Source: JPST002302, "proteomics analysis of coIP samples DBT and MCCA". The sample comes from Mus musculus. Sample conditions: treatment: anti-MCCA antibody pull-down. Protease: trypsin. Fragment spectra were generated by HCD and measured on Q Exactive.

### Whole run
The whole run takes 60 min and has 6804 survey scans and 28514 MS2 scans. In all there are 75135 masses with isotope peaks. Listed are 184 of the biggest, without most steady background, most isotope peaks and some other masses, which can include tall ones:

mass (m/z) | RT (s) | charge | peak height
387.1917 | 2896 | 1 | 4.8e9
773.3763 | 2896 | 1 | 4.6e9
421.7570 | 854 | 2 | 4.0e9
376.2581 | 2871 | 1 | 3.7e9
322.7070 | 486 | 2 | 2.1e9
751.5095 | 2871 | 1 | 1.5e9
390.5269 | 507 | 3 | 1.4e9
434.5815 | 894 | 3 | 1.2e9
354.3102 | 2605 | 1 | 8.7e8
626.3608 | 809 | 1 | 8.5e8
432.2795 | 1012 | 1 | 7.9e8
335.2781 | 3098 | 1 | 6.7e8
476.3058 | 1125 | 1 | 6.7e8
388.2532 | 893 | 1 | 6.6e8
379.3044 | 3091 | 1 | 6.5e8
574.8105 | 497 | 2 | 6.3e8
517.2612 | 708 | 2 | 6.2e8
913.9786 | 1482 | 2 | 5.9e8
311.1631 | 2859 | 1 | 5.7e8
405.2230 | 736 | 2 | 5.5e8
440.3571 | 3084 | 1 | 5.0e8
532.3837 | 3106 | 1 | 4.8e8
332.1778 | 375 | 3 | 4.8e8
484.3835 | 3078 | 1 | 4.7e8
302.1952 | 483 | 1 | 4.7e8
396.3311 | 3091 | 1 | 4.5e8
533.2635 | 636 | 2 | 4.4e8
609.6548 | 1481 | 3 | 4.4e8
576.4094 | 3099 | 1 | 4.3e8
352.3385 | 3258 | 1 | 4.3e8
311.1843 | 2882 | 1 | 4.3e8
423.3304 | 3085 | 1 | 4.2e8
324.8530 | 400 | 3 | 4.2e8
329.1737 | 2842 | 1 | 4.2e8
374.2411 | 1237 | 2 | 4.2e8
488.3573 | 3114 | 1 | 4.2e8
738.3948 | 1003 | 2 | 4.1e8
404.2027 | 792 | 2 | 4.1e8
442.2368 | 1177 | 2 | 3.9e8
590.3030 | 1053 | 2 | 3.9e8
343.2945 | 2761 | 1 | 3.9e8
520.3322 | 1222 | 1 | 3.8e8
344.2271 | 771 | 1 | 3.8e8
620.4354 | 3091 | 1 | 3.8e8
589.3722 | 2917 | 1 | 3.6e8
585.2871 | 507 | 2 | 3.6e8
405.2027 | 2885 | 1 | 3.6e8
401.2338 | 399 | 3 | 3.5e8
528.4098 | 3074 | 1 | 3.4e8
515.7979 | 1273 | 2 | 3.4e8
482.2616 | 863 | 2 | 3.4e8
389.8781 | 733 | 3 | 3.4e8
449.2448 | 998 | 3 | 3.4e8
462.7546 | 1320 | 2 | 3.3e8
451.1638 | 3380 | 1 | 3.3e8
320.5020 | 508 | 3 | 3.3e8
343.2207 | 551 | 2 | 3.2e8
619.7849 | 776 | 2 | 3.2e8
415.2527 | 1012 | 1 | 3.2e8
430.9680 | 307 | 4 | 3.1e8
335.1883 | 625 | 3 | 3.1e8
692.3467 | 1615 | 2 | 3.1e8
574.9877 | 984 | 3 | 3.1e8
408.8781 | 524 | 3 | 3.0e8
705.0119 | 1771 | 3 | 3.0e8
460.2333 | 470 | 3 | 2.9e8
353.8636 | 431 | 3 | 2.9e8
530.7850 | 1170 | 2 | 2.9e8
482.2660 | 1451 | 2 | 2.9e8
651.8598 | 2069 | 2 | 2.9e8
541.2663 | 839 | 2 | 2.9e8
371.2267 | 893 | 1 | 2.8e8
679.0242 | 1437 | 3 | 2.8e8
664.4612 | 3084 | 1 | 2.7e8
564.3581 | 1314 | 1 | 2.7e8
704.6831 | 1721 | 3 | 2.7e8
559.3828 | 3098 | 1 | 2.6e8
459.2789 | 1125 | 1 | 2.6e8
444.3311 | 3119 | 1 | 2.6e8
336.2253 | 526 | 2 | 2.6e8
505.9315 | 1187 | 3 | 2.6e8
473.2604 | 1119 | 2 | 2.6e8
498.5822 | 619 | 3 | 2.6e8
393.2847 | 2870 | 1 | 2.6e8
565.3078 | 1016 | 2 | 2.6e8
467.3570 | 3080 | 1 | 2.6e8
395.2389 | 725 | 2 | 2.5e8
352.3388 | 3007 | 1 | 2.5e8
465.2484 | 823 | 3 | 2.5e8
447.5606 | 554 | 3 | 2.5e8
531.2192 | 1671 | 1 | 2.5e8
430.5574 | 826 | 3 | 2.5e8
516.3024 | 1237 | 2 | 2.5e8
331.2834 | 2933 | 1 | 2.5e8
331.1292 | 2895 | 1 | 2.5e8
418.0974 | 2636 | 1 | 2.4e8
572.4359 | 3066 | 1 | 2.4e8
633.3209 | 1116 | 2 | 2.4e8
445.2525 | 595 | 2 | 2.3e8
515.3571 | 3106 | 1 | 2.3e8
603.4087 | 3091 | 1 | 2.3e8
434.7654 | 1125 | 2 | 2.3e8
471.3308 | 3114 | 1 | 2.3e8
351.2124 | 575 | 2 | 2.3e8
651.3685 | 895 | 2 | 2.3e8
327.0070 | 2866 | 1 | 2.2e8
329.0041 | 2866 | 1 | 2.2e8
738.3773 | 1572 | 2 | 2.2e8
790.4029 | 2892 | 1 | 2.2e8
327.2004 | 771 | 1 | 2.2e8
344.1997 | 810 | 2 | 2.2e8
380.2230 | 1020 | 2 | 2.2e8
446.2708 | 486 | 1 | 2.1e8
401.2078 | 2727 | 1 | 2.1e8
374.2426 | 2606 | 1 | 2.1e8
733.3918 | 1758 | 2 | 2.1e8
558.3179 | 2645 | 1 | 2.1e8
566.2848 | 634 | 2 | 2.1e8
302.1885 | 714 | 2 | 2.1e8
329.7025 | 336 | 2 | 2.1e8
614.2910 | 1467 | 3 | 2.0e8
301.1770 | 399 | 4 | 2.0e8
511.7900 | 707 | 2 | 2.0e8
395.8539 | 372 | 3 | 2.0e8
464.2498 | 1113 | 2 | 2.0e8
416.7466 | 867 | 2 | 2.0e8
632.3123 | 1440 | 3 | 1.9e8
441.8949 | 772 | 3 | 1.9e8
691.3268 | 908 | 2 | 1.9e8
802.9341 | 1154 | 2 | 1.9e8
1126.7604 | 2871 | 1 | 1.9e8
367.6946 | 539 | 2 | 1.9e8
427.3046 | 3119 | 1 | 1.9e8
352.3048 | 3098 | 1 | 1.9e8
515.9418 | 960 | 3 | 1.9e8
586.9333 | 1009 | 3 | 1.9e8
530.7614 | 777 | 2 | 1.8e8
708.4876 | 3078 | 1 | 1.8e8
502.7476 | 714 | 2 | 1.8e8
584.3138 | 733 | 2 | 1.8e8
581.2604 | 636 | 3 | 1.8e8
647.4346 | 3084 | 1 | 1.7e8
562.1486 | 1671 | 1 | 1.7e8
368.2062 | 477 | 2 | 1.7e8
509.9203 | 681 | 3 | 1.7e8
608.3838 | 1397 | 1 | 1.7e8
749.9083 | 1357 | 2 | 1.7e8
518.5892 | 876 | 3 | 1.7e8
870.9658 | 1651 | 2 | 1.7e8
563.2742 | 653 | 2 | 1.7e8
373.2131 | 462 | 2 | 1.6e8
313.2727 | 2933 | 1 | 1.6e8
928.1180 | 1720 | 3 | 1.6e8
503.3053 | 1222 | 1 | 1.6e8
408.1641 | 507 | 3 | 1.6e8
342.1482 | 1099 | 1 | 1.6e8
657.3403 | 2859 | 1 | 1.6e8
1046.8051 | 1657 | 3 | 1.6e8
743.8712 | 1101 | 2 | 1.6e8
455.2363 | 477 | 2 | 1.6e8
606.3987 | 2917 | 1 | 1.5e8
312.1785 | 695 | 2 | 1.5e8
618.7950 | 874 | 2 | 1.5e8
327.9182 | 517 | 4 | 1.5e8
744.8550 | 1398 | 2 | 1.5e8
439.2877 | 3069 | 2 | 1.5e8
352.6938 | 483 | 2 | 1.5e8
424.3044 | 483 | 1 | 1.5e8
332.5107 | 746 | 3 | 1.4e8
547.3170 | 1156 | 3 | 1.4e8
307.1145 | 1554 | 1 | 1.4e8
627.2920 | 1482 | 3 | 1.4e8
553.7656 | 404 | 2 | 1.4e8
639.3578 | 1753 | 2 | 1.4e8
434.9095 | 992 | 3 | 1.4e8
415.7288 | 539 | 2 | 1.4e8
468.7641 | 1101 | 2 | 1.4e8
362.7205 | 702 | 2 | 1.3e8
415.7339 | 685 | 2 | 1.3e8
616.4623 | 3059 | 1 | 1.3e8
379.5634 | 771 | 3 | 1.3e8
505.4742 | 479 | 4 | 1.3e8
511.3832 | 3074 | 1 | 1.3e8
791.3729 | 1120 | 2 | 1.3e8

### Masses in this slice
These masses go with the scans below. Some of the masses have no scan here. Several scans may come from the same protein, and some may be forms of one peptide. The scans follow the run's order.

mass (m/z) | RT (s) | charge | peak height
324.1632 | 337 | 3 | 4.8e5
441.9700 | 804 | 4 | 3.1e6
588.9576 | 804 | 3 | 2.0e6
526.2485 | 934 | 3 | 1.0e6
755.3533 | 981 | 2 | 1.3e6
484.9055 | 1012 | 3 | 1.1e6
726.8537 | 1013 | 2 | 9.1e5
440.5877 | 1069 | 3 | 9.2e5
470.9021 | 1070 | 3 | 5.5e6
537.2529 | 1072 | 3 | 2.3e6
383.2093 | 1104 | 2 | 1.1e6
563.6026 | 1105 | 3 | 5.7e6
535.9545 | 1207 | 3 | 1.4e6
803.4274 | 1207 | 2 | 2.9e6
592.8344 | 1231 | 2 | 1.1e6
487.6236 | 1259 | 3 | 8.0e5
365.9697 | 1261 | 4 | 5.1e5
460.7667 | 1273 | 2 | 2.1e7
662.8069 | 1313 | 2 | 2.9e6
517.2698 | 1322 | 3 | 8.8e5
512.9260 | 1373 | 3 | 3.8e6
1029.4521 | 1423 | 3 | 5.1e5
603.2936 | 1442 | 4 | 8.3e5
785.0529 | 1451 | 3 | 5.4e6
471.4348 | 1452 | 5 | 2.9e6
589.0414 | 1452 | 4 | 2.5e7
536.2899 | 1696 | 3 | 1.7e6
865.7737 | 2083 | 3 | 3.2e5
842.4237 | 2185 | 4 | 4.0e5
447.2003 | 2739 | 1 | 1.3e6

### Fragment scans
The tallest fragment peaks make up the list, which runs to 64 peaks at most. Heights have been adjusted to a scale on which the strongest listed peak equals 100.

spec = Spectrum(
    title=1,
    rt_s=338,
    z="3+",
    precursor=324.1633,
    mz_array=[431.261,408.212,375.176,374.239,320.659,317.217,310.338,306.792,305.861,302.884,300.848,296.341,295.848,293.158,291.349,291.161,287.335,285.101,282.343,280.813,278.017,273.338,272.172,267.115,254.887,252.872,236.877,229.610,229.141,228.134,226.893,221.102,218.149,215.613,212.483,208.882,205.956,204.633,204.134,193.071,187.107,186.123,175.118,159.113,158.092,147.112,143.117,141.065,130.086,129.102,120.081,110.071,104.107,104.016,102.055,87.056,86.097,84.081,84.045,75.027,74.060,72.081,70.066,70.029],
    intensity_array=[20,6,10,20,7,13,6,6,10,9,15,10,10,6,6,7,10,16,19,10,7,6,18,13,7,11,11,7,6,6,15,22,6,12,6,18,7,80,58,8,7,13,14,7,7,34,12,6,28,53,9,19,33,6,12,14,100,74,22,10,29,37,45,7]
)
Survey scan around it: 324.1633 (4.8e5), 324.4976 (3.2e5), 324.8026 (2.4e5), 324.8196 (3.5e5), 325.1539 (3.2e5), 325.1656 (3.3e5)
ID: M[Oxidation]HPGTGGLGK
ID confidence: 0.99
Ions assigned:
imm. P	70.066
y1(2+)	74.060
imm. K-NH3	84.081
imm. L/I	86.097
imm. H	110.071
y1-H2O	129.102
y1-NH3	130.086
y1	147.112
y3(2+)	159.113
y2-H2O	186.123
y2-NH3	187.107
y2	204.134
b2-CH4SO	221.102
internal-GGL	228.134
b2	285.101
y3	317.217
y4	374.239
b8-H2O(2+)	375.176
y5	431.261

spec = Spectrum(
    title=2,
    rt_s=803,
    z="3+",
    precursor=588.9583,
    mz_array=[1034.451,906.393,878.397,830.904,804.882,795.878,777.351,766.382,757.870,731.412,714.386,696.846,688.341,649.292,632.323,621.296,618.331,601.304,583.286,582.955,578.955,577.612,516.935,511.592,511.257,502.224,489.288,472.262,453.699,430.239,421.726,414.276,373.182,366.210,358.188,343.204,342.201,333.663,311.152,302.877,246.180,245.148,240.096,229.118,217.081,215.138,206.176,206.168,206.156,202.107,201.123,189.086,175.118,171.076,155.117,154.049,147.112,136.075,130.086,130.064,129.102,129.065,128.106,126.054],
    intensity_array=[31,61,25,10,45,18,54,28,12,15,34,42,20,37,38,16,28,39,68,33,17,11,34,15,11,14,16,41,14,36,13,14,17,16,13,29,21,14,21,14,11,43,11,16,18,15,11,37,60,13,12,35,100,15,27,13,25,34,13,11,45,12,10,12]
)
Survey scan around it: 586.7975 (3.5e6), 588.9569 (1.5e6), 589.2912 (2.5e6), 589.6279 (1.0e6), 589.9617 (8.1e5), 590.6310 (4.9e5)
ID: SEREFQEQLESARR
ID confidence: 0.99
Ions assigned:
y1	175.118
a2	189.086
b2	217.081
y4(2+)	245.148
y6(2+)	366.210
b3	373.182
y7-NH3(2+)	421.726
y7(2+)	430.239
b7(2+)	453.699
y4-NH3	472.262
y4	489.288
b4	502.224
y12(3+)	516.935
prec-H2O(3+)	582.955
prec-NH3(3+)	583.286
y5-NH3	601.304
y5	618.331
a5	621.296
y10(2+)	632.323
b5	649.292
y11(2+)	696.846
y6-NH3	714.386
y6	731.412
y12-NH3(2+)	766.382
b6	777.351
b13(2+)	795.878
y13-NH3(2+)	830.904
a7	878.397
b7	906.393
b8	1034.451

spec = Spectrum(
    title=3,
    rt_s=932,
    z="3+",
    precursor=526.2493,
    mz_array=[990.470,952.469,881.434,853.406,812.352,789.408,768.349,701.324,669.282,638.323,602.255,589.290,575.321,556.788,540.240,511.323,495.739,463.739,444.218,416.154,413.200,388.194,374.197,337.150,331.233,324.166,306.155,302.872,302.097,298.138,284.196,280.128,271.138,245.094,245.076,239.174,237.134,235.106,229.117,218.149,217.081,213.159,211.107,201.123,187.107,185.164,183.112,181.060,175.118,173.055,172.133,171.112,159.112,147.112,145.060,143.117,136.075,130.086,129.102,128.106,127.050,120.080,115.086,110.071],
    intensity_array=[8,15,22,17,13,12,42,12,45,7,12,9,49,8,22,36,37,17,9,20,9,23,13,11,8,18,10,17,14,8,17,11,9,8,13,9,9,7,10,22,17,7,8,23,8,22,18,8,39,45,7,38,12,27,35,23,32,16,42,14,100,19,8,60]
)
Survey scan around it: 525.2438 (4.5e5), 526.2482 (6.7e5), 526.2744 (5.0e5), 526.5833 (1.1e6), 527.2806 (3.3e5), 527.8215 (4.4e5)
ID: GDEVSVHYDPM[Oxidation]IAK
ID confidence: 0.90
Close rivals: GDEVSVHYDP[Oxidation]MIAK, probability 0.10
Ions assigned for the first candidate:
imm. H	110.071
y1-H2O	129.102
y1-NH3	130.086
imm. Y	136.075
a2	145.060
y1	147.112
b2	173.055
y2-NH3	201.123
y2	218.149
b3	302.097
internal-SVH-H2O	306.155
internal-SVH	324.166
y3	331.233
internal-HYD	416.154
y8-CH4SO(2+)	463.739
y8(2+)	495.739
y5-CH4SO	511.323
y5	575.321
y11(2+)	638.323
y7-CH4SO	789.408
y7	853.406
y8	990.470

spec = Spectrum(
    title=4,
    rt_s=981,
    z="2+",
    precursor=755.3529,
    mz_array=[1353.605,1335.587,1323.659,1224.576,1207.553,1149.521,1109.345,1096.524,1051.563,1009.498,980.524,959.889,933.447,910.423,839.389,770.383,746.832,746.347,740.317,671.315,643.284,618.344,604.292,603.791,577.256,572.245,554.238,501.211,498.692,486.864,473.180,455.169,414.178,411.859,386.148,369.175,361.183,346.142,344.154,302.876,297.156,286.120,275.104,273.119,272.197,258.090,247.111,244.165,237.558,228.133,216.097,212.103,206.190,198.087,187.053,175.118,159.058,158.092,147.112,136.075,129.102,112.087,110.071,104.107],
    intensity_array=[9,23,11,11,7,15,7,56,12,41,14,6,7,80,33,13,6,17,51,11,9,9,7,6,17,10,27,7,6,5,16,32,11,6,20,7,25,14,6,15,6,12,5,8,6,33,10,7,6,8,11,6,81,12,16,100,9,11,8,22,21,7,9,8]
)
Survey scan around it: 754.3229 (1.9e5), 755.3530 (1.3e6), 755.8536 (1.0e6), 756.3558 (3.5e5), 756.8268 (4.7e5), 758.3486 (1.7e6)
ID: no reliable match

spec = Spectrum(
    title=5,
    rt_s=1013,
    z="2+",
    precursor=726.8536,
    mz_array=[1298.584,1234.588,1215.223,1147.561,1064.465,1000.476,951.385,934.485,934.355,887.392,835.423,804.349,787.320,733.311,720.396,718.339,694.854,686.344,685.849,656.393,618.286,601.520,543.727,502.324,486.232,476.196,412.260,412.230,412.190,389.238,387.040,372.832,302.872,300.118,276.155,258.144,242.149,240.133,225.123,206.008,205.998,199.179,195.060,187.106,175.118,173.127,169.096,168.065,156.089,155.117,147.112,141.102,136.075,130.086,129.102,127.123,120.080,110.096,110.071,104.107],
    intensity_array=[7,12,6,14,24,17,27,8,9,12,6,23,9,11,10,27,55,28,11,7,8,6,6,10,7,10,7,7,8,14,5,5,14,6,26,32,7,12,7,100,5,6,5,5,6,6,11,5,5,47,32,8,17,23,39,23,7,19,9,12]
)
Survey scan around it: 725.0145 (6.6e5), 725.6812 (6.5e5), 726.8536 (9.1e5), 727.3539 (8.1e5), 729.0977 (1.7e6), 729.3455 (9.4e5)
ID: [Delta:H(2)C(2)]-KSFNDDAM[Oxidation]LIEK
ID confidence: 0.90
Ions assigned:
imm. F	120.080
a1	127.123
y1-H2O	129.102
y1-NH3	130.086
y1	147.112
b1	155.117
b2-NH3	225.123
b2	242.149
y2-H2O	258.144
y2	276.155
y3	389.238
b8(2+)	476.196
b4-NH3	486.232
y4	502.324
b5	618.286
y6-CH4SO	656.393
prec-CH4SO(2+)	694.854
prec-NH3(2+)	718.339
y6	720.396
b6	733.311
b7-NH3	787.320
b7	804.349
y7	835.423
b8-CH4SO	887.392
b8-NH3	934.355
b8	951.385
b9-CH4SO	1000.476
b9	1064.465
y10-CH4SO	1147.561
y11-CH4SO	1234.588
y11	1298.584

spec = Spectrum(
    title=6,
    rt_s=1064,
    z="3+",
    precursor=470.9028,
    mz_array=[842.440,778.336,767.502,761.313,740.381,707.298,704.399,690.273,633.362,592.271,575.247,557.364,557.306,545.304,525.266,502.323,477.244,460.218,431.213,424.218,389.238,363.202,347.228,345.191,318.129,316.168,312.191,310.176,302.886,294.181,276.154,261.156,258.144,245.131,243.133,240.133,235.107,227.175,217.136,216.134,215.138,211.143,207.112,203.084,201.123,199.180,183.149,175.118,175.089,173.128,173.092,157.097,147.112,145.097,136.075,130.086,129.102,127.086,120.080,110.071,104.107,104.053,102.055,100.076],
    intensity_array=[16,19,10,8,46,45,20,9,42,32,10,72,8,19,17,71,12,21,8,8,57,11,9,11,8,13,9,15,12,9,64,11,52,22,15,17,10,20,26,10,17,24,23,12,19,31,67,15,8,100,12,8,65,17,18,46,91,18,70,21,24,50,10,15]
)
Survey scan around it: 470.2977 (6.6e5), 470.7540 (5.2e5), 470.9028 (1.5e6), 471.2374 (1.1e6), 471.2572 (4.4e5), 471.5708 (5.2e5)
Against scan 5, this peptide measures about 42.01 Da lighter. The peaks in common include scan 5's y1, y2, y3 and y4.
ID: KSFNDDAMLIEK
ID confidence: 0.99
Ions assigned:
imm. E	102.055
imm. M	104.053
imm. F	120.080
y1-H2O	129.102
y1-NH3	130.086
y1	147.112
internal-AM-CO	175.089
internal-LI-CO	199.180
internal-AM	203.084
internal-SF-CO	207.112
internal-IE-CO	215.138
b2	216.134
internal-ML-CO	217.136
internal-LI	227.175
internal-SF	235.107
internal-IE	243.133
internal-ML	245.131
y2-H2O	258.144
y2	276.154
internal-AML	316.168
b3-H2O	345.191
b3	363.202
y3	389.238
b4-NH3	460.218
b4	477.244
y4	502.323
b5-NH3	575.247
b5	592.271
y5	633.362
b6-NH3	690.273
y6	704.399
b6	707.298
b7-NH3	761.313
b7	778.336

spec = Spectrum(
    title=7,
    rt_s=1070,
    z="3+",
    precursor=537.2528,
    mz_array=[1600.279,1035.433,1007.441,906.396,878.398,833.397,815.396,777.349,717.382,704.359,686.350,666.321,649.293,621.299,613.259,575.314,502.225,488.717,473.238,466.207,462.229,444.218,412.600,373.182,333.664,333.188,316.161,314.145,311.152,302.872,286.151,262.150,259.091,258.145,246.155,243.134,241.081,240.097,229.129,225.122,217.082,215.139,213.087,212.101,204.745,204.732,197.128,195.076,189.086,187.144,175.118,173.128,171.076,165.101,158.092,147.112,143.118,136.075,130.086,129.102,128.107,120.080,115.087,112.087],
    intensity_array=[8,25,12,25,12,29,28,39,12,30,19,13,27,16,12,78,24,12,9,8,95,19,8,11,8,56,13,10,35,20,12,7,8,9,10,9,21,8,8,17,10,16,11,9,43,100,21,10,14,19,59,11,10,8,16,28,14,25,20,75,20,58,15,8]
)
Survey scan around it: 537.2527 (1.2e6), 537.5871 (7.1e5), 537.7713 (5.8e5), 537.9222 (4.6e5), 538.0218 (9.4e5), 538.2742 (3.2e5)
Against scan 2, this peptide measures about 155.12 Da lighter. The peaks in common include that scan's b2, b3, b4, b5, b6, b7 and y1.
ID: SEREFQEQ[Deamidated]LESAR
ID confidence: 0.99
Ions assigned:
imm. R-NH3	112.087
imm. F	120.080
y1-NH3	158.092
y1	175.118
a2	189.086
internal-Q[Deamidated]L-CO	215.139
b2	217.082
y2-NH3	229.129
internal-EQ[Deamidated]-H2O	241.081
internal-Q[Deamidated]L	243.134
y2	246.155
internal-EQ[Deamidated]	259.091
internal-ER	286.151
y3-NH3	316.161
y3	333.188
b3	373.182
y4-H2O	444.218
y4	462.229
b4	502.225
y5	575.314
a5	621.299
b5	649.293
y6-H2O	686.350
y6	704.359
b6	777.349
y7	833.397
a7	878.398
b7	906.396
a8	1007.441
b8	1035.433

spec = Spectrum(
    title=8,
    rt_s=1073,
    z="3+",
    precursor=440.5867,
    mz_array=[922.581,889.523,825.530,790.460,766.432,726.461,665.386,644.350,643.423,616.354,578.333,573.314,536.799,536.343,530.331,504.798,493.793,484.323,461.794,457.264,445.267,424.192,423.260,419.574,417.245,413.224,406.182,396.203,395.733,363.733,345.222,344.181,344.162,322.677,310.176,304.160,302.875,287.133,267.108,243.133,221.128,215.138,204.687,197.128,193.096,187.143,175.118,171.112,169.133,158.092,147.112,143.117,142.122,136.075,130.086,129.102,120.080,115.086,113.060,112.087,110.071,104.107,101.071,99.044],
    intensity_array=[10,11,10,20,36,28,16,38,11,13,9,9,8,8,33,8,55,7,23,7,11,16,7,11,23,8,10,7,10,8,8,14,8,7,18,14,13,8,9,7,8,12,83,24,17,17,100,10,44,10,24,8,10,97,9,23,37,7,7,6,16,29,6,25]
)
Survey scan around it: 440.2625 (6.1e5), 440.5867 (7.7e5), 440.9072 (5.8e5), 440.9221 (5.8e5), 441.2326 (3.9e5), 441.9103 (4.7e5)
ID: IGYPVM[Oxidation]IK[Carbamidomethyl]AVR
ID confidence: 0.90
Ions assigned:
imm. R-NH3	112.087
imm. Y	136.075
a2	143.117
y1-NH3	158.092
b2	171.112
y1	175.118
internal-PVM[Oxidation]	344.162
y3	345.222
y6-CH4SO(2+)	363.733
y6(2+)	395.733
y7(2+)	445.267
y8-CH4SO(2+)	461.794
y8(2+)	493.793
y4	530.331
b10(2+)	573.314
y5	643.423
y6-CH4SO	726.461
y6	790.460
y7-CH4SO	825.530
y7	889.523
y8-CH4SO	922.581

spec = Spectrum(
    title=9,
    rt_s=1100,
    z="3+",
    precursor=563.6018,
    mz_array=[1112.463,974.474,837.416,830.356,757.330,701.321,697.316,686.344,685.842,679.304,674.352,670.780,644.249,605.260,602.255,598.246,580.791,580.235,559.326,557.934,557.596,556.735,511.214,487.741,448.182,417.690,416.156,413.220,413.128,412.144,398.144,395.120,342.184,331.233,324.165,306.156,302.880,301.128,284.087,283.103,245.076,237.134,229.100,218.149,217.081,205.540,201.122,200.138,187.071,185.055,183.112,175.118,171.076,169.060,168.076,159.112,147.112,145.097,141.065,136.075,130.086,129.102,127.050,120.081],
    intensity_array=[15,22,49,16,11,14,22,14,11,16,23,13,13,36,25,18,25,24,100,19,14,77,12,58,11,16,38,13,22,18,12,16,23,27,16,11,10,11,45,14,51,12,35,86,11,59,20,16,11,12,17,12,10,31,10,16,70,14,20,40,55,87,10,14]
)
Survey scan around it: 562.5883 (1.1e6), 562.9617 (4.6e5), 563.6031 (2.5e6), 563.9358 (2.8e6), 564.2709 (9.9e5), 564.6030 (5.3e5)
Relative to scan 3, the neutral mass is about 112.06 Da heavier. Shared peaks include scan 3's y1, y2 and y3.
ID: QGDEVSVHYDPMIAK
ID confidence: 0.99
Ions assigned:
y1-H2O	129.102
y1-NH3	130.086
imm. Y	136.075
y1	147.112
b2-H2O	168.076
b2-NH3	169.060
y2-H2O	200.138
y2-NH3	201.122
internal-DE-CO	217.081
y2	218.149
internal-PM	229.100
internal-VH	237.134
internal-DE	245.076
b3-H2O	283.103
b3-NH3	284.087
internal-HY	301.128
internal-SVH-H2O	306.156
internal-SVH	324.165
y3	331.233
internal-PMI	342.184
b4-H2O	412.144
b4-NH3	413.128
internal-PMIA	413.220
internal-HYD	416.156
b8-H2O(2+)	417.690
y8(2+)	487.741
b5-H2O	511.214
b10-H2O(2+)	556.735
prec-H2O(3+)	557.596
prec-H2O(3+) isotope	557.934
y5	559.326
y10(2+)	580.791
b6-H2O	598.246
b11-H2O(2+)	605.260
b12-H2O(2+)	670.780
y6	674.352
y12-H2O(2+)	685.842
y12-H2O(2+) isotope	686.344
b7-H2O	697.316
y7	837.416
y8	974.474
b10-H2O	1112.463

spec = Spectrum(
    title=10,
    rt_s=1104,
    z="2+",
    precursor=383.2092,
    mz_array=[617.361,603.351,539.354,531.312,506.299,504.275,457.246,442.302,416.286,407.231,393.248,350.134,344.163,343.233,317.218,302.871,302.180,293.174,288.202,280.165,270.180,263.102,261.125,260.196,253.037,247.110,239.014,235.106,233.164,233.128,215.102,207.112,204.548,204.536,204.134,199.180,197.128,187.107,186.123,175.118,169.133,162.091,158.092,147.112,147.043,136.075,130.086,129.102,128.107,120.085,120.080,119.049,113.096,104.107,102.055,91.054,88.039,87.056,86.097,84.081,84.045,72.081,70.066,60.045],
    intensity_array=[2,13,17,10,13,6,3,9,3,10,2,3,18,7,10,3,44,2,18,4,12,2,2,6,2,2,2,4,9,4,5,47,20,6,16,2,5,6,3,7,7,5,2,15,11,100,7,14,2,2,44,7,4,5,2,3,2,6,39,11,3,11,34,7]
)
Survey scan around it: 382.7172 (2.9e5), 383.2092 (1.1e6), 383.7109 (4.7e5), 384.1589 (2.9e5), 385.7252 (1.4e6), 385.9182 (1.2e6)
ID: SFDVLGK
ID confidence: 0.99
Ions assigned:
a1	60.045
imm. V	72.081
imm. K-NH3	84.081
imm. L/I	86.097
imm. D	88.039
imm. F	120.080
y1-H2O	129.102
y1-NH3	130.086
y1	147.112
y2-H2O	186.123
y2-NH3	187.107
y2	204.134
a2	207.112
b2	235.106
internal-VLG	270.180
y3	317.218
b3	350.134
y4	416.286
y5	531.312

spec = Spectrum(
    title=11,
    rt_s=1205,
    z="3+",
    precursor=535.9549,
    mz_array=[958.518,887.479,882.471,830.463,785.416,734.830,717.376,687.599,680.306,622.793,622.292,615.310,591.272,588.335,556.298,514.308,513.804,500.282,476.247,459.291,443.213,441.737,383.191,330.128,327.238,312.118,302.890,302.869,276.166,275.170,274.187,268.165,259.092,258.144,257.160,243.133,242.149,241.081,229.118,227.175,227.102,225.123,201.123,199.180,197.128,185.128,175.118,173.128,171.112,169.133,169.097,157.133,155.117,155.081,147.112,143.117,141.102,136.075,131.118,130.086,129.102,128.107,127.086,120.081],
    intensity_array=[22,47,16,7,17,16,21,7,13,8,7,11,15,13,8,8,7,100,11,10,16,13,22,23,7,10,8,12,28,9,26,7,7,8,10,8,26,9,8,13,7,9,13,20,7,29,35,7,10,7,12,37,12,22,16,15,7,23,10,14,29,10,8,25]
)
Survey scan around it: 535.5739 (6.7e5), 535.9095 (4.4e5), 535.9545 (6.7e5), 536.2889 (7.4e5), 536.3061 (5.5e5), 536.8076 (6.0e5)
ID: IIEEAPAPGIN[Deamidated]PEVR
ID confidence: 0.99
Ions assigned:
y1	175.118
a2	199.180
b2	227.175
y2-NH3	257.160
internal-PGI	268.165
y2	274.187
internal-EEA-H2O	312.118
internal-EEA	330.128
internal-PGIN[Deamidated]	383.191
y8(2+)	441.737
internal-IEEA	443.213
y4	500.282
b5	556.298
y5	615.310
y7	785.416
y8	882.471

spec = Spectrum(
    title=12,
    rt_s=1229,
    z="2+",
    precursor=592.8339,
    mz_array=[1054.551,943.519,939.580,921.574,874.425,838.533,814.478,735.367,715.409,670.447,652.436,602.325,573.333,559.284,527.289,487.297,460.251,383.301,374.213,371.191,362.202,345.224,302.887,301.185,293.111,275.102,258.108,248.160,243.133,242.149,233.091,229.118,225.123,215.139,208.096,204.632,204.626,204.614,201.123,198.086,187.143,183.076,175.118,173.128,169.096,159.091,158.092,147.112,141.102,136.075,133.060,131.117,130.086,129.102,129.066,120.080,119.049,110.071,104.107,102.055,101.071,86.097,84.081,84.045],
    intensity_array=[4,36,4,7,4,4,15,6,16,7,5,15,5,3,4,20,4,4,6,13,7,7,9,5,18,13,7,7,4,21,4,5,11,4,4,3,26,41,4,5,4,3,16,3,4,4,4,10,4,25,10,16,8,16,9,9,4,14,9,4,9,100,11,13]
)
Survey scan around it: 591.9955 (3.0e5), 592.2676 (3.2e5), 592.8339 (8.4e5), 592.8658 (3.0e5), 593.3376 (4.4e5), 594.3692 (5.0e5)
ID: IQEVIDLAQR
ID confidence: 0.99
Ions assigned:
imm. E-H2O	84.045
imm. L/I	86.097
imm. Q	101.071
imm. E	102.055
y1-NH3	158.092
y1	175.118
internal-EV-CO	201.123
b2-NH3	225.123
internal-EV	229.118
b2	242.149
internal-QE	258.108
b3	371.191
y3	374.213
y4	487.297
y9-H2O(2+)	527.289
y5	602.325
y6	715.409
y7	814.478
y8	943.519
y9-NH3	1054.551

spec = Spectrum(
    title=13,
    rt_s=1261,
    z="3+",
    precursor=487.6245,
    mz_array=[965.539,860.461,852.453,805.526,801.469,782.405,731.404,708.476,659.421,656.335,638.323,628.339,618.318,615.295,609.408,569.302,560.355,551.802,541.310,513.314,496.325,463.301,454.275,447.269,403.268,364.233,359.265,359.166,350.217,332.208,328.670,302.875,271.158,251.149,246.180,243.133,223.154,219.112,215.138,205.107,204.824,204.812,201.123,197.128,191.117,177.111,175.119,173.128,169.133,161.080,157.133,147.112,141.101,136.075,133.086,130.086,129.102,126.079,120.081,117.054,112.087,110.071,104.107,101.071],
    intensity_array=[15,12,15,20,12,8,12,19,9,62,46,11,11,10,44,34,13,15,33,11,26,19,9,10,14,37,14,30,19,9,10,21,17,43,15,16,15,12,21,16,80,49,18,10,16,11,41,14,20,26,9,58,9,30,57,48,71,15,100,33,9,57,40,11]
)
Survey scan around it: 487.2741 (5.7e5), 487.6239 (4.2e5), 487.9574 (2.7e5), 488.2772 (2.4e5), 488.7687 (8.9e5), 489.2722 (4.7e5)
ID: DSRPLSPVLHLVK
ID confidence: 0.99
Ions assigned:
imm. H	110.071
imm. R-NH3	112.087
y1-H2O	129.102
y1-NH3	130.086
y1	147.112
y2	246.180
b6(2+)	328.670
internal-VLH	350.217
b3	359.166
y3	359.265
internal-LHL	364.233
y7(2+)	403.268
internal-PVLH	447.269
internal-SRPL	454.275
internal-VLHL	463.301
y4	496.325
a5	541.310
b10(2+)	551.802
internal-PVLHL	560.355
b5	569.302
y5	609.408
a6	628.339
b6-H2O	638.323
b6	656.335
internal-PVLHLV	659.421
y6	708.476
y7	805.526
b8	852.453
b9	965.539

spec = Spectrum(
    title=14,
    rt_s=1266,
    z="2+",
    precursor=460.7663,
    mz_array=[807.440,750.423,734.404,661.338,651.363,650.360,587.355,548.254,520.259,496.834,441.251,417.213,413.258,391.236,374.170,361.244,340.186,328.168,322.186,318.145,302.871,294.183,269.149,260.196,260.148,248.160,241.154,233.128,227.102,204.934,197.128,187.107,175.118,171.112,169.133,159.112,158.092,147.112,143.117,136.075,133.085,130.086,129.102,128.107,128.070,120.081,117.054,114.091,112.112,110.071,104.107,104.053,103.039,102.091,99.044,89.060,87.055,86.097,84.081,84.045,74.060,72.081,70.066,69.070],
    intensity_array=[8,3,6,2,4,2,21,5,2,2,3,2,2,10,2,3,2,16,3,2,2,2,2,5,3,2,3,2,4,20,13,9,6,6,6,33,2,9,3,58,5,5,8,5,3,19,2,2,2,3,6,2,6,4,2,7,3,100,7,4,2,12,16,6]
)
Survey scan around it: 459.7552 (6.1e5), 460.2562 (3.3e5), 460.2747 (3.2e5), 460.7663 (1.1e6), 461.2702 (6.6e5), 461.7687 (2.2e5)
Compared with scan 8, the neutral mass is about 399.22 Da lighter. Shared peaks include scan 8's b2. Shifted by that mass, divided by the ion's charge: that scan's y6 to 391.236 (y3 here), y8(2+) to 294.183 (y5(2+) here).
ID: IGYPVMIK
ID confidence: 0.99
Ions assigned:
imm. P	70.066
imm. V	72.081
imm. K-NH3	84.081
imm. L/I	86.097
imm. M	104.053
y1-H2O	129.102
y1-NH3	130.086
imm. Y	136.075
a2	143.117
y1	147.112
internal-PV-CO	169.133
b2	171.112
internal-PV	197.128
y2	260.196
y5(2+)	294.183
internal-GYP	318.145
internal-PVM	328.168
y3	391.236
internal-GYPV	417.213
internal-PVMI	441.251
y5	587.355
b6	661.338
y6	750.423
y7	807.440

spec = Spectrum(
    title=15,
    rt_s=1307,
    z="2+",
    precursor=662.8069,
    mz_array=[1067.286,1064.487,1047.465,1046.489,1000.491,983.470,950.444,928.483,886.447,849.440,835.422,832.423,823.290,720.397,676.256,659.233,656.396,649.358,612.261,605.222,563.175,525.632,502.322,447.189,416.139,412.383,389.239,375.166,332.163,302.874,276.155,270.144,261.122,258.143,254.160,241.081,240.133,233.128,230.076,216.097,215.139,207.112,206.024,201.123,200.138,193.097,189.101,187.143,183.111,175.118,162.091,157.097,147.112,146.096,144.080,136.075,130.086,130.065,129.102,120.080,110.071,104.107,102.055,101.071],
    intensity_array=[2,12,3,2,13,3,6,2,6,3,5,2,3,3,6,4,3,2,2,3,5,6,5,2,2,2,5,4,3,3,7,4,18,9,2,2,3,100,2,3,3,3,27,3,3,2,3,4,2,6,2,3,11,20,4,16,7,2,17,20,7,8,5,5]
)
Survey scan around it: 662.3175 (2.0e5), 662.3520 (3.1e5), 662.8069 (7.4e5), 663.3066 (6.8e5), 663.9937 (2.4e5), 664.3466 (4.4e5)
Compared with scan 5, this peptide measures about 128.09 Da lighter. Recurring here: that scan's y1, y2, y3, y4, y6 and y7. Shifted by that mass: that scan's b6 to 605.222 (b5 here), b7 to 676.256 (b6 here), b8 to 823.290 (b7 here).
ID: [Delta:H(2)C(2)]-SFNDDAM[Oxidation]LIEK
ID confidence: 0.75
Ions assigned:
imm. E	102.055
imm. F	120.080
y1-H2O	129.102
y1-NH3	130.086
y1	147.112
internal-ND	230.076
a2	233.128
y2-H2O	258.143
b2	261.122
y2	276.155
internal-AM[Oxidation]L	332.163
b3	375.166
y3	389.239
internal-NDDA	416.139
internal-DAM[Oxidation]L	447.189
y4	502.322
b5	605.222
y5	649.358
y6-CH4SO	656.396
b6-NH3	659.233
b6	676.256
y6	720.397
b7	823.290
y7	835.422
y8-CH4SO	886.447
y8	950.444
y9-CH4SO	1000.491
y9-H2O	1046.489
y9-NH3	1047.465
y9	1064.487

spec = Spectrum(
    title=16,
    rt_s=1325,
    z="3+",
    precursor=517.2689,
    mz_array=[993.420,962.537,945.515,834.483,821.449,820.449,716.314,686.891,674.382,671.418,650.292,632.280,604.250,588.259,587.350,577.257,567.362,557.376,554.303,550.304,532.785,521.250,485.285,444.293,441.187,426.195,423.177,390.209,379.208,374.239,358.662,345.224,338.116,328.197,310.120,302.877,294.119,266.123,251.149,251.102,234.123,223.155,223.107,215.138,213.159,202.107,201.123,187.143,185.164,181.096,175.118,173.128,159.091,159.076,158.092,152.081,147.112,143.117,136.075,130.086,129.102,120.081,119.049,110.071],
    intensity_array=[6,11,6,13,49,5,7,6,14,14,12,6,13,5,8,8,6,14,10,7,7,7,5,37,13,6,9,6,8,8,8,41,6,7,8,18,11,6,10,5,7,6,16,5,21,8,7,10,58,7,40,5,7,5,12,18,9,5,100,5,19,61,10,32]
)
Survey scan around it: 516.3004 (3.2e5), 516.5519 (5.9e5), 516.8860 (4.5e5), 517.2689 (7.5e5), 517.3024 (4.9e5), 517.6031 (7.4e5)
ID: YC[Propionamide]LHQYNIVGLR
ID confidence: 0.75
Ions assigned:
imm. H	110.071
imm. Y	136.075
y1-NH3	158.092
y1	175.118
internal-IV-CO	185.164
internal-IV	213.159
internal-LH-CO	223.155
internal-LH	251.149
internal-HQ	266.123
a2	310.120
y3-NH3	328.197
b2	338.116
y3	345.224
b5(2+)	358.662
internal-LHQ	379.208
y4	444.293
y9(2+)	550.304
y5	557.376
b4	588.259
y6	671.418
b5	716.314
y7	834.483
y8-NH3	945.515
y8	962.537
b7	993.420

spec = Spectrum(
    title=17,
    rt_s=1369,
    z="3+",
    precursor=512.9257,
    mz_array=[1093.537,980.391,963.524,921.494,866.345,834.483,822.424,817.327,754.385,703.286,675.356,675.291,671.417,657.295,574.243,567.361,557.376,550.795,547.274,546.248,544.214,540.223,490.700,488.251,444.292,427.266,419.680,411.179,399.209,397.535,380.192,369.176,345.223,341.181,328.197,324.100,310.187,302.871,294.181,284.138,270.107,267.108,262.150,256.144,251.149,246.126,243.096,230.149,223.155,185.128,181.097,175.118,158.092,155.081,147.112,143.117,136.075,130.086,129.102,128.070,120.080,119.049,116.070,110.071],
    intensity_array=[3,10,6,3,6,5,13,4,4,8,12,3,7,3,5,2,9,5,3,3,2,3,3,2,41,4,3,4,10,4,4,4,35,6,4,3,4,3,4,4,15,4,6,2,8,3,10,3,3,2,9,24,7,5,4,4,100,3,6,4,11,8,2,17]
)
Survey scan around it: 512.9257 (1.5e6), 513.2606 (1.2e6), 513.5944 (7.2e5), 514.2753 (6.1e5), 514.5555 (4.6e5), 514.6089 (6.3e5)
ID: YC[Carbamidomethyl]LHQ[Deamidated]YNIVGLR
ID confidence: 0.99
Ions assigned:
imm. H	110.071
imm. Y	136.075
y1-NH3	158.092
y1	175.118
internal-LH-CO	223.155
internal-LH	251.149
internal-HQ[Deamidated]	267.108
b2	324.100
y3-NH3	328.197
y3	345.223
internal-LHQ[Deamidated]	380.192
internal-C[Carbamidomethyl]LH	411.179
y4-NH3	427.266
y4	444.292
b7(2+)	490.700
internal-C[Carbamidomethyl]LHQ[Deamidated]	540.223
internal-HQ[Deamidated]YN	544.214
a4	546.248
y9(2+)	550.795
y5	557.376
b4	574.243
y6	671.417
a5	675.291
b5	703.286
y7	834.483
b6	866.345
y8	963.524
b7	980.391

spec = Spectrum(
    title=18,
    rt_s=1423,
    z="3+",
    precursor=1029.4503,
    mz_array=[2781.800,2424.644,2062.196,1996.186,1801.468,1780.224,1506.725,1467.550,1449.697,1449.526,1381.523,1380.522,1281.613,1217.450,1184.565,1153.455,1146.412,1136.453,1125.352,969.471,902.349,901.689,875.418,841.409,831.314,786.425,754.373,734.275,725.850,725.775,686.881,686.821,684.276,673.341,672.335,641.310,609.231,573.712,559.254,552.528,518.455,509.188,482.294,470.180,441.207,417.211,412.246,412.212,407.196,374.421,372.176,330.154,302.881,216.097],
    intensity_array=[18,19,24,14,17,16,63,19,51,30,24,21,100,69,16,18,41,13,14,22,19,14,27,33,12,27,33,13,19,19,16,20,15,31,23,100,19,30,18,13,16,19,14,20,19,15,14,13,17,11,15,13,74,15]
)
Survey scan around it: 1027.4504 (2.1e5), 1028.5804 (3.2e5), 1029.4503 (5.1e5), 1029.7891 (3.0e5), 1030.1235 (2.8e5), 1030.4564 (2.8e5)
ID: NSMHVDM[Oxidation]ADEAYSIGPAPSQQSYLAMEK
ID confidence: 0.99
Ions assigned:
internal-SQ	216.097
y3	407.196
internal-PSQQ	441.207
b4	470.180
b9(2+)	509.188
b10(2+)	573.712
b11(2+)	609.231
y11(2+)	641.310
b6	684.276
b13-NH3(2+)	725.775
b13(2+)	734.275
y6	754.373
b7	831.314
y7	841.409
b8	902.349
y8	969.471
b10	1146.412
b11-CH4SO	1153.455
y10	1184.565
b11	1217.450
y11	1281.613
b12	1380.522
b12 isotope	1381.523
b13-H2O	1449.526
y13	1449.697
b13	1467.550
y14	1506.725

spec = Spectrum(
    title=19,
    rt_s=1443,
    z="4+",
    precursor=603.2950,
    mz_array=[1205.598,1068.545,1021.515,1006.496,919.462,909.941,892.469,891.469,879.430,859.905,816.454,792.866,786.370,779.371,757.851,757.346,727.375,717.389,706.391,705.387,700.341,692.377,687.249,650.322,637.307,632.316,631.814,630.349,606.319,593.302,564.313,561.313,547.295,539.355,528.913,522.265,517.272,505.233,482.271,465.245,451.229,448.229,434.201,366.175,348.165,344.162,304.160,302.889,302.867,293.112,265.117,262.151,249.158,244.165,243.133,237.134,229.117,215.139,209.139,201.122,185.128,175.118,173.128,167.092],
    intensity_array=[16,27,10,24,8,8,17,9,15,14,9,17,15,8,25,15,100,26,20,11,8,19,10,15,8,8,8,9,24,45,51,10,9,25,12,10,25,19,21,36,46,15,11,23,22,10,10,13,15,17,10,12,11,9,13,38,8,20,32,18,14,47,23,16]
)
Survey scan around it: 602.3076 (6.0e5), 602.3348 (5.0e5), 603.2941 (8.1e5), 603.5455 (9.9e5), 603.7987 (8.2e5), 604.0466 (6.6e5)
ID: HVEVQVFGDHH[Carbamidomethyl]GNAVYLFER
ID confidence: 0.45
Close rivals: HVEVQVFGDH[Carbamidomethyl]HGNAVYLFER, probability 0.30
Ions assigned for the first candidate:
y1	175.118
internal-VE-CO	201.122
a2	209.139
internal-VE	229.117
b2	237.134
y2	304.160
b3-H2O	348.165
b3	366.175
y3-NH3	434.201
y3	451.229
b4	465.245
b13(3+)	505.233
b14(3+)	528.913
y4	564.313
b5	593.302
y10(2+)	631.814
y10(2+) isotope	632.316
b6	692.377
y5	727.375
b13(2+)	757.346
y12(2+)	757.851
y13(2+)	786.370
b14(2+)	792.866
y14(2+)	859.905
b8-NH3	879.430
y9	1068.545

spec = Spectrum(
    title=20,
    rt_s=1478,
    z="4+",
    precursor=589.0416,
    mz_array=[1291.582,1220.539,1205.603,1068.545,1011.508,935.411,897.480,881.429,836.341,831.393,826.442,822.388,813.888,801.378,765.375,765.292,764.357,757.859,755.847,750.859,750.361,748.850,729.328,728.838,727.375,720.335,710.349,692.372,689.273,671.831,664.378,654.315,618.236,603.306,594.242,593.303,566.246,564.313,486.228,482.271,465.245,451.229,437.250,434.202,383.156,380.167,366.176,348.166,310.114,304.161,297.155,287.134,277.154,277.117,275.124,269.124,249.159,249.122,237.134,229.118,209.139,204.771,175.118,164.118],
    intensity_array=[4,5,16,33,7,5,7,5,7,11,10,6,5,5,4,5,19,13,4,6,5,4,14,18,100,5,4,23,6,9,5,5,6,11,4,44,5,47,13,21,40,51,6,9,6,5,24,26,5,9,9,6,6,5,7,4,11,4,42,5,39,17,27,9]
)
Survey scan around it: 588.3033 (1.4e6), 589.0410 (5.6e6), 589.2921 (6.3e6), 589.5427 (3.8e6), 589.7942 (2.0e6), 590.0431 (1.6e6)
ID: HVEVQVFGDHHGNAVYLFER
ID confidence: 0.99
Ions assigned:
y1	175.118
a2	209.139
internal-VE	229.118
b2	237.134
internal-FE-CO	249.122
internal-YL-CO	249.159
internal-HH	275.124
internal-FE	277.117
internal-YL	277.154
y2-NH3	287.134
b5(2+)	297.155
y2	304.161
internal-GDH	310.114
b3-H2O	348.166
b3	366.176
internal-HGNA	380.167
y3-NH3	434.202
a4	437.250
y3	451.229
b4	465.245
b13(3+)	486.228
y4	564.313
b5	593.303
y10(2+)	603.306
a6	664.378
b6	692.372
y5-NH3	710.349
y5	727.375
b13(2+)	728.838
y13-H2O(2+)	748.850
b14-NH3(2+)	755.847
y13(2+)	757.859
b14(2+)	764.357
b15(2+)	813.888
y14-H2O(2+)	822.388
y6	826.442
y14(2+)	831.393
y7	897.480
y9	1068.545
y10	1205.603

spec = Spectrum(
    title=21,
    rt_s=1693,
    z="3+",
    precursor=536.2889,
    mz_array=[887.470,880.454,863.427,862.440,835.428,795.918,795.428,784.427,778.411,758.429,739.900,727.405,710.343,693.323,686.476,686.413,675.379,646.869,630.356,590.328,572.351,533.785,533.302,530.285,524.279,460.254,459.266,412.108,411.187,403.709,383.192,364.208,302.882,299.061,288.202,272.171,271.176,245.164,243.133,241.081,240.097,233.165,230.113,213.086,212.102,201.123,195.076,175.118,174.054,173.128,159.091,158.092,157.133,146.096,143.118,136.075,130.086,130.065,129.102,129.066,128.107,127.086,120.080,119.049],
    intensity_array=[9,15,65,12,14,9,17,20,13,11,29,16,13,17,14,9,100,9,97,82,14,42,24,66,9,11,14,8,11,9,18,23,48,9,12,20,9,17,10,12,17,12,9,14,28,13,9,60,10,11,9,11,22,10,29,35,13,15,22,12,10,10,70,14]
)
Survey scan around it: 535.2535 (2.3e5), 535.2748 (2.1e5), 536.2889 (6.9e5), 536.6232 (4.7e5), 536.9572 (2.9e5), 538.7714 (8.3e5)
ID: unidentified

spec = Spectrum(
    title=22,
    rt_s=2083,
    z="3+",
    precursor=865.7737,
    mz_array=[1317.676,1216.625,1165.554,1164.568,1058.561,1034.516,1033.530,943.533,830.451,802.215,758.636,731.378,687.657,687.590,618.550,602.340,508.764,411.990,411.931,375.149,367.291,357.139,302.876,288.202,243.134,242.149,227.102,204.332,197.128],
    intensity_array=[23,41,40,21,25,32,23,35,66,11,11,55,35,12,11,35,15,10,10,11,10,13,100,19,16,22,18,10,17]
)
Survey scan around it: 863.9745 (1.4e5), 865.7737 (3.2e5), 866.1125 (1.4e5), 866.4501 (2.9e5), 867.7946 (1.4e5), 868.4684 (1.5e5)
ID: LQ[Deamidated]VEHPVTEMITGTDLVEWQLR
ID confidence: 0.80
Close rivals: LQVEHPVTEMITGTDLVEWQLR as its M+1 isotope, probability 0.10
Ions assigned for the first candidate:
internal-PV	197.128
internal-QL	242.149
b2	243.134
y2	288.202
internal-TGTD	375.149
y4	602.340
y5	731.378
y6	830.451
y7	943.533
b9	1034.516
y8	1058.561
b10	1165.554
y10	1216.625
y11	1317.676

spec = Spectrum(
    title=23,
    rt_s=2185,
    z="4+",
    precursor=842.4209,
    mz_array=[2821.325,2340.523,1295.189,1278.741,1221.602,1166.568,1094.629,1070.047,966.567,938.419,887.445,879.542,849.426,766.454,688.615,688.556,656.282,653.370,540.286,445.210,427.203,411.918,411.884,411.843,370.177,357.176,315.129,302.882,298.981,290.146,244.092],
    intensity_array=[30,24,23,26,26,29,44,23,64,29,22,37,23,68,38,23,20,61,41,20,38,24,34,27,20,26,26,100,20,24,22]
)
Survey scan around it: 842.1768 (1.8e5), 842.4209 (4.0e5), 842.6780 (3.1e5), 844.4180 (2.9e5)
ID: IDQAEAFLQN[Deamidated]PHEFESTEALQSLLLLHDR as its M+1 isotope
ID confidence: 0.70
Close rivals: IDQAEAFLQ[Deamidated]NPHEFESTEALQSLLLLHDR as its M+1 isotope, probability 0.20
Ions assigned for the first candidate:
internal-DQ	244.092
y2	290.146
internal-DQA	315.129
b3	357.176
y3	427.203
y4	540.286
y5	653.370
y6	766.454
y7	879.542
y8	966.567
y9	1094.629
y20-H2O(2+)	1166.568
y11	1278.741

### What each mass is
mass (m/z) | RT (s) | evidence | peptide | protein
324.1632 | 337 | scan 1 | M[Oxidation]HPGTGGLGK | Ccdc141
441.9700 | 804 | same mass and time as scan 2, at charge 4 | SEREFQEQLESARR | Mccc1
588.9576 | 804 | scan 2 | SEREFQEQLESARR | Mccc1
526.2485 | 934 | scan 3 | GDEVSVHYDPM[Oxidation]IAK (site uncertain) | Mccc1
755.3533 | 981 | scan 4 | unknown | -
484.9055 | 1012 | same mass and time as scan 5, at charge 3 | [Delta:H(2)C(2)]-KSFNDDAM[Oxidation]LIEK | Mccc1
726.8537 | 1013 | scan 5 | [Delta:H(2)C(2)]-KSFNDDAM[Oxidation]LIEK | Mccc1
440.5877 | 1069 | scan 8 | IGYPVM[Oxidation]IK[Carbamidomethyl]AVR | Mccc1
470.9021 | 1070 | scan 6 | KSFNDDAMLIEK | Mccc1
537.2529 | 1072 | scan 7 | SEREFQEQ[Deamidated]LESAR | Mccc1
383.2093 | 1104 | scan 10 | SFDVLGK | Ccdc141
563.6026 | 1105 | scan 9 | QGDEVSVHYDPMIAK | Mccc1
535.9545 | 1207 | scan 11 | IIEEAPAPGIN[Deamidated]PEVR | Mccc1
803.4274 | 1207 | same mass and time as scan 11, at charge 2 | IIEEAPAPGIN[Deamidated]PEVR | Mccc1
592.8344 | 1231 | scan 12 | IQEVIDLAQR | Ccdc141
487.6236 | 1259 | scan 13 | DSRPLSPVLHLVK | Sec24b
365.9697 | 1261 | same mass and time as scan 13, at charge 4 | DSRPLSPVLHLVK | Sec24b
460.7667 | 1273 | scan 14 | IGYPVMIK | Mccc1 (or a close relative)
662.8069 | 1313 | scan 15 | [Delta:H(2)C(2)]-SFNDDAM[Oxidation]LIEK (uncertain) | Mccc1, if the peptide is right
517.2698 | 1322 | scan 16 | YC[Propionamide]LHQYNIVGLR (uncertain) | Mccc1, if the peptide is right
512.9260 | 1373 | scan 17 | YC[Carbamidomethyl]LHQ[Deamidated]YNIVGLR | Mccc1
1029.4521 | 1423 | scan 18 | NSMHVDM[Oxidation]ADEAYSIGPAPSQQSYLAMEK | Mccc1
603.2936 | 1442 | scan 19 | HVEVQVFGDHH[Carbamidomethyl]GNAVYLFER (only a guess) | Mccc1, if the peptide is right
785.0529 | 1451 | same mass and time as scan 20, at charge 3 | HVEVQVFGDHHGNAVYLFER | Mccc1
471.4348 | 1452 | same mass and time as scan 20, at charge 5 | HVEVQVFGDHHGNAVYLFER | Mccc1
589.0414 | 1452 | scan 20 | HVEVQVFGDHHGNAVYLFER | Mccc1
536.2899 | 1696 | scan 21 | unknown | -
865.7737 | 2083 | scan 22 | LQ[Deamidated]VEHPVTEMITGTDLVEWQLR (uncertain) | Mccc1
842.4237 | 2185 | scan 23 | IDQAEAFLQN[Deamidated]PHEFESTEALQSLLLLHDR as its M+1 isotope (uncertain) | Ccdc141
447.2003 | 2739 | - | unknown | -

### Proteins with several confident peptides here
- Scans 1, 10, 12 and 23: 4 peptides of Coiled-coil domain-containing protein 141 (Ccdc141, E9Q8Q6). These scans cover residues 144-172, 365-371, 1070-1079 and 1253-1262 of its 1531 residues.
- Scans 2, 3, 5, 6, 7, 8, 9, 11, 14, 17, 18, 20 and 22: 12 peptides of Methylcrotonoyl-CoA carboxylase subunit alpha, mitochondrial (Mccc1, Q99MR8). These scans cover residues 81-108, 194-204, 216-229, 233-244, 251-270, 281-295, 336-357, 418-432 and 449-460 of its 717 residues. 1 of the peptides could also come from a close relative. Scans 15, 16 and 19 may belong here too.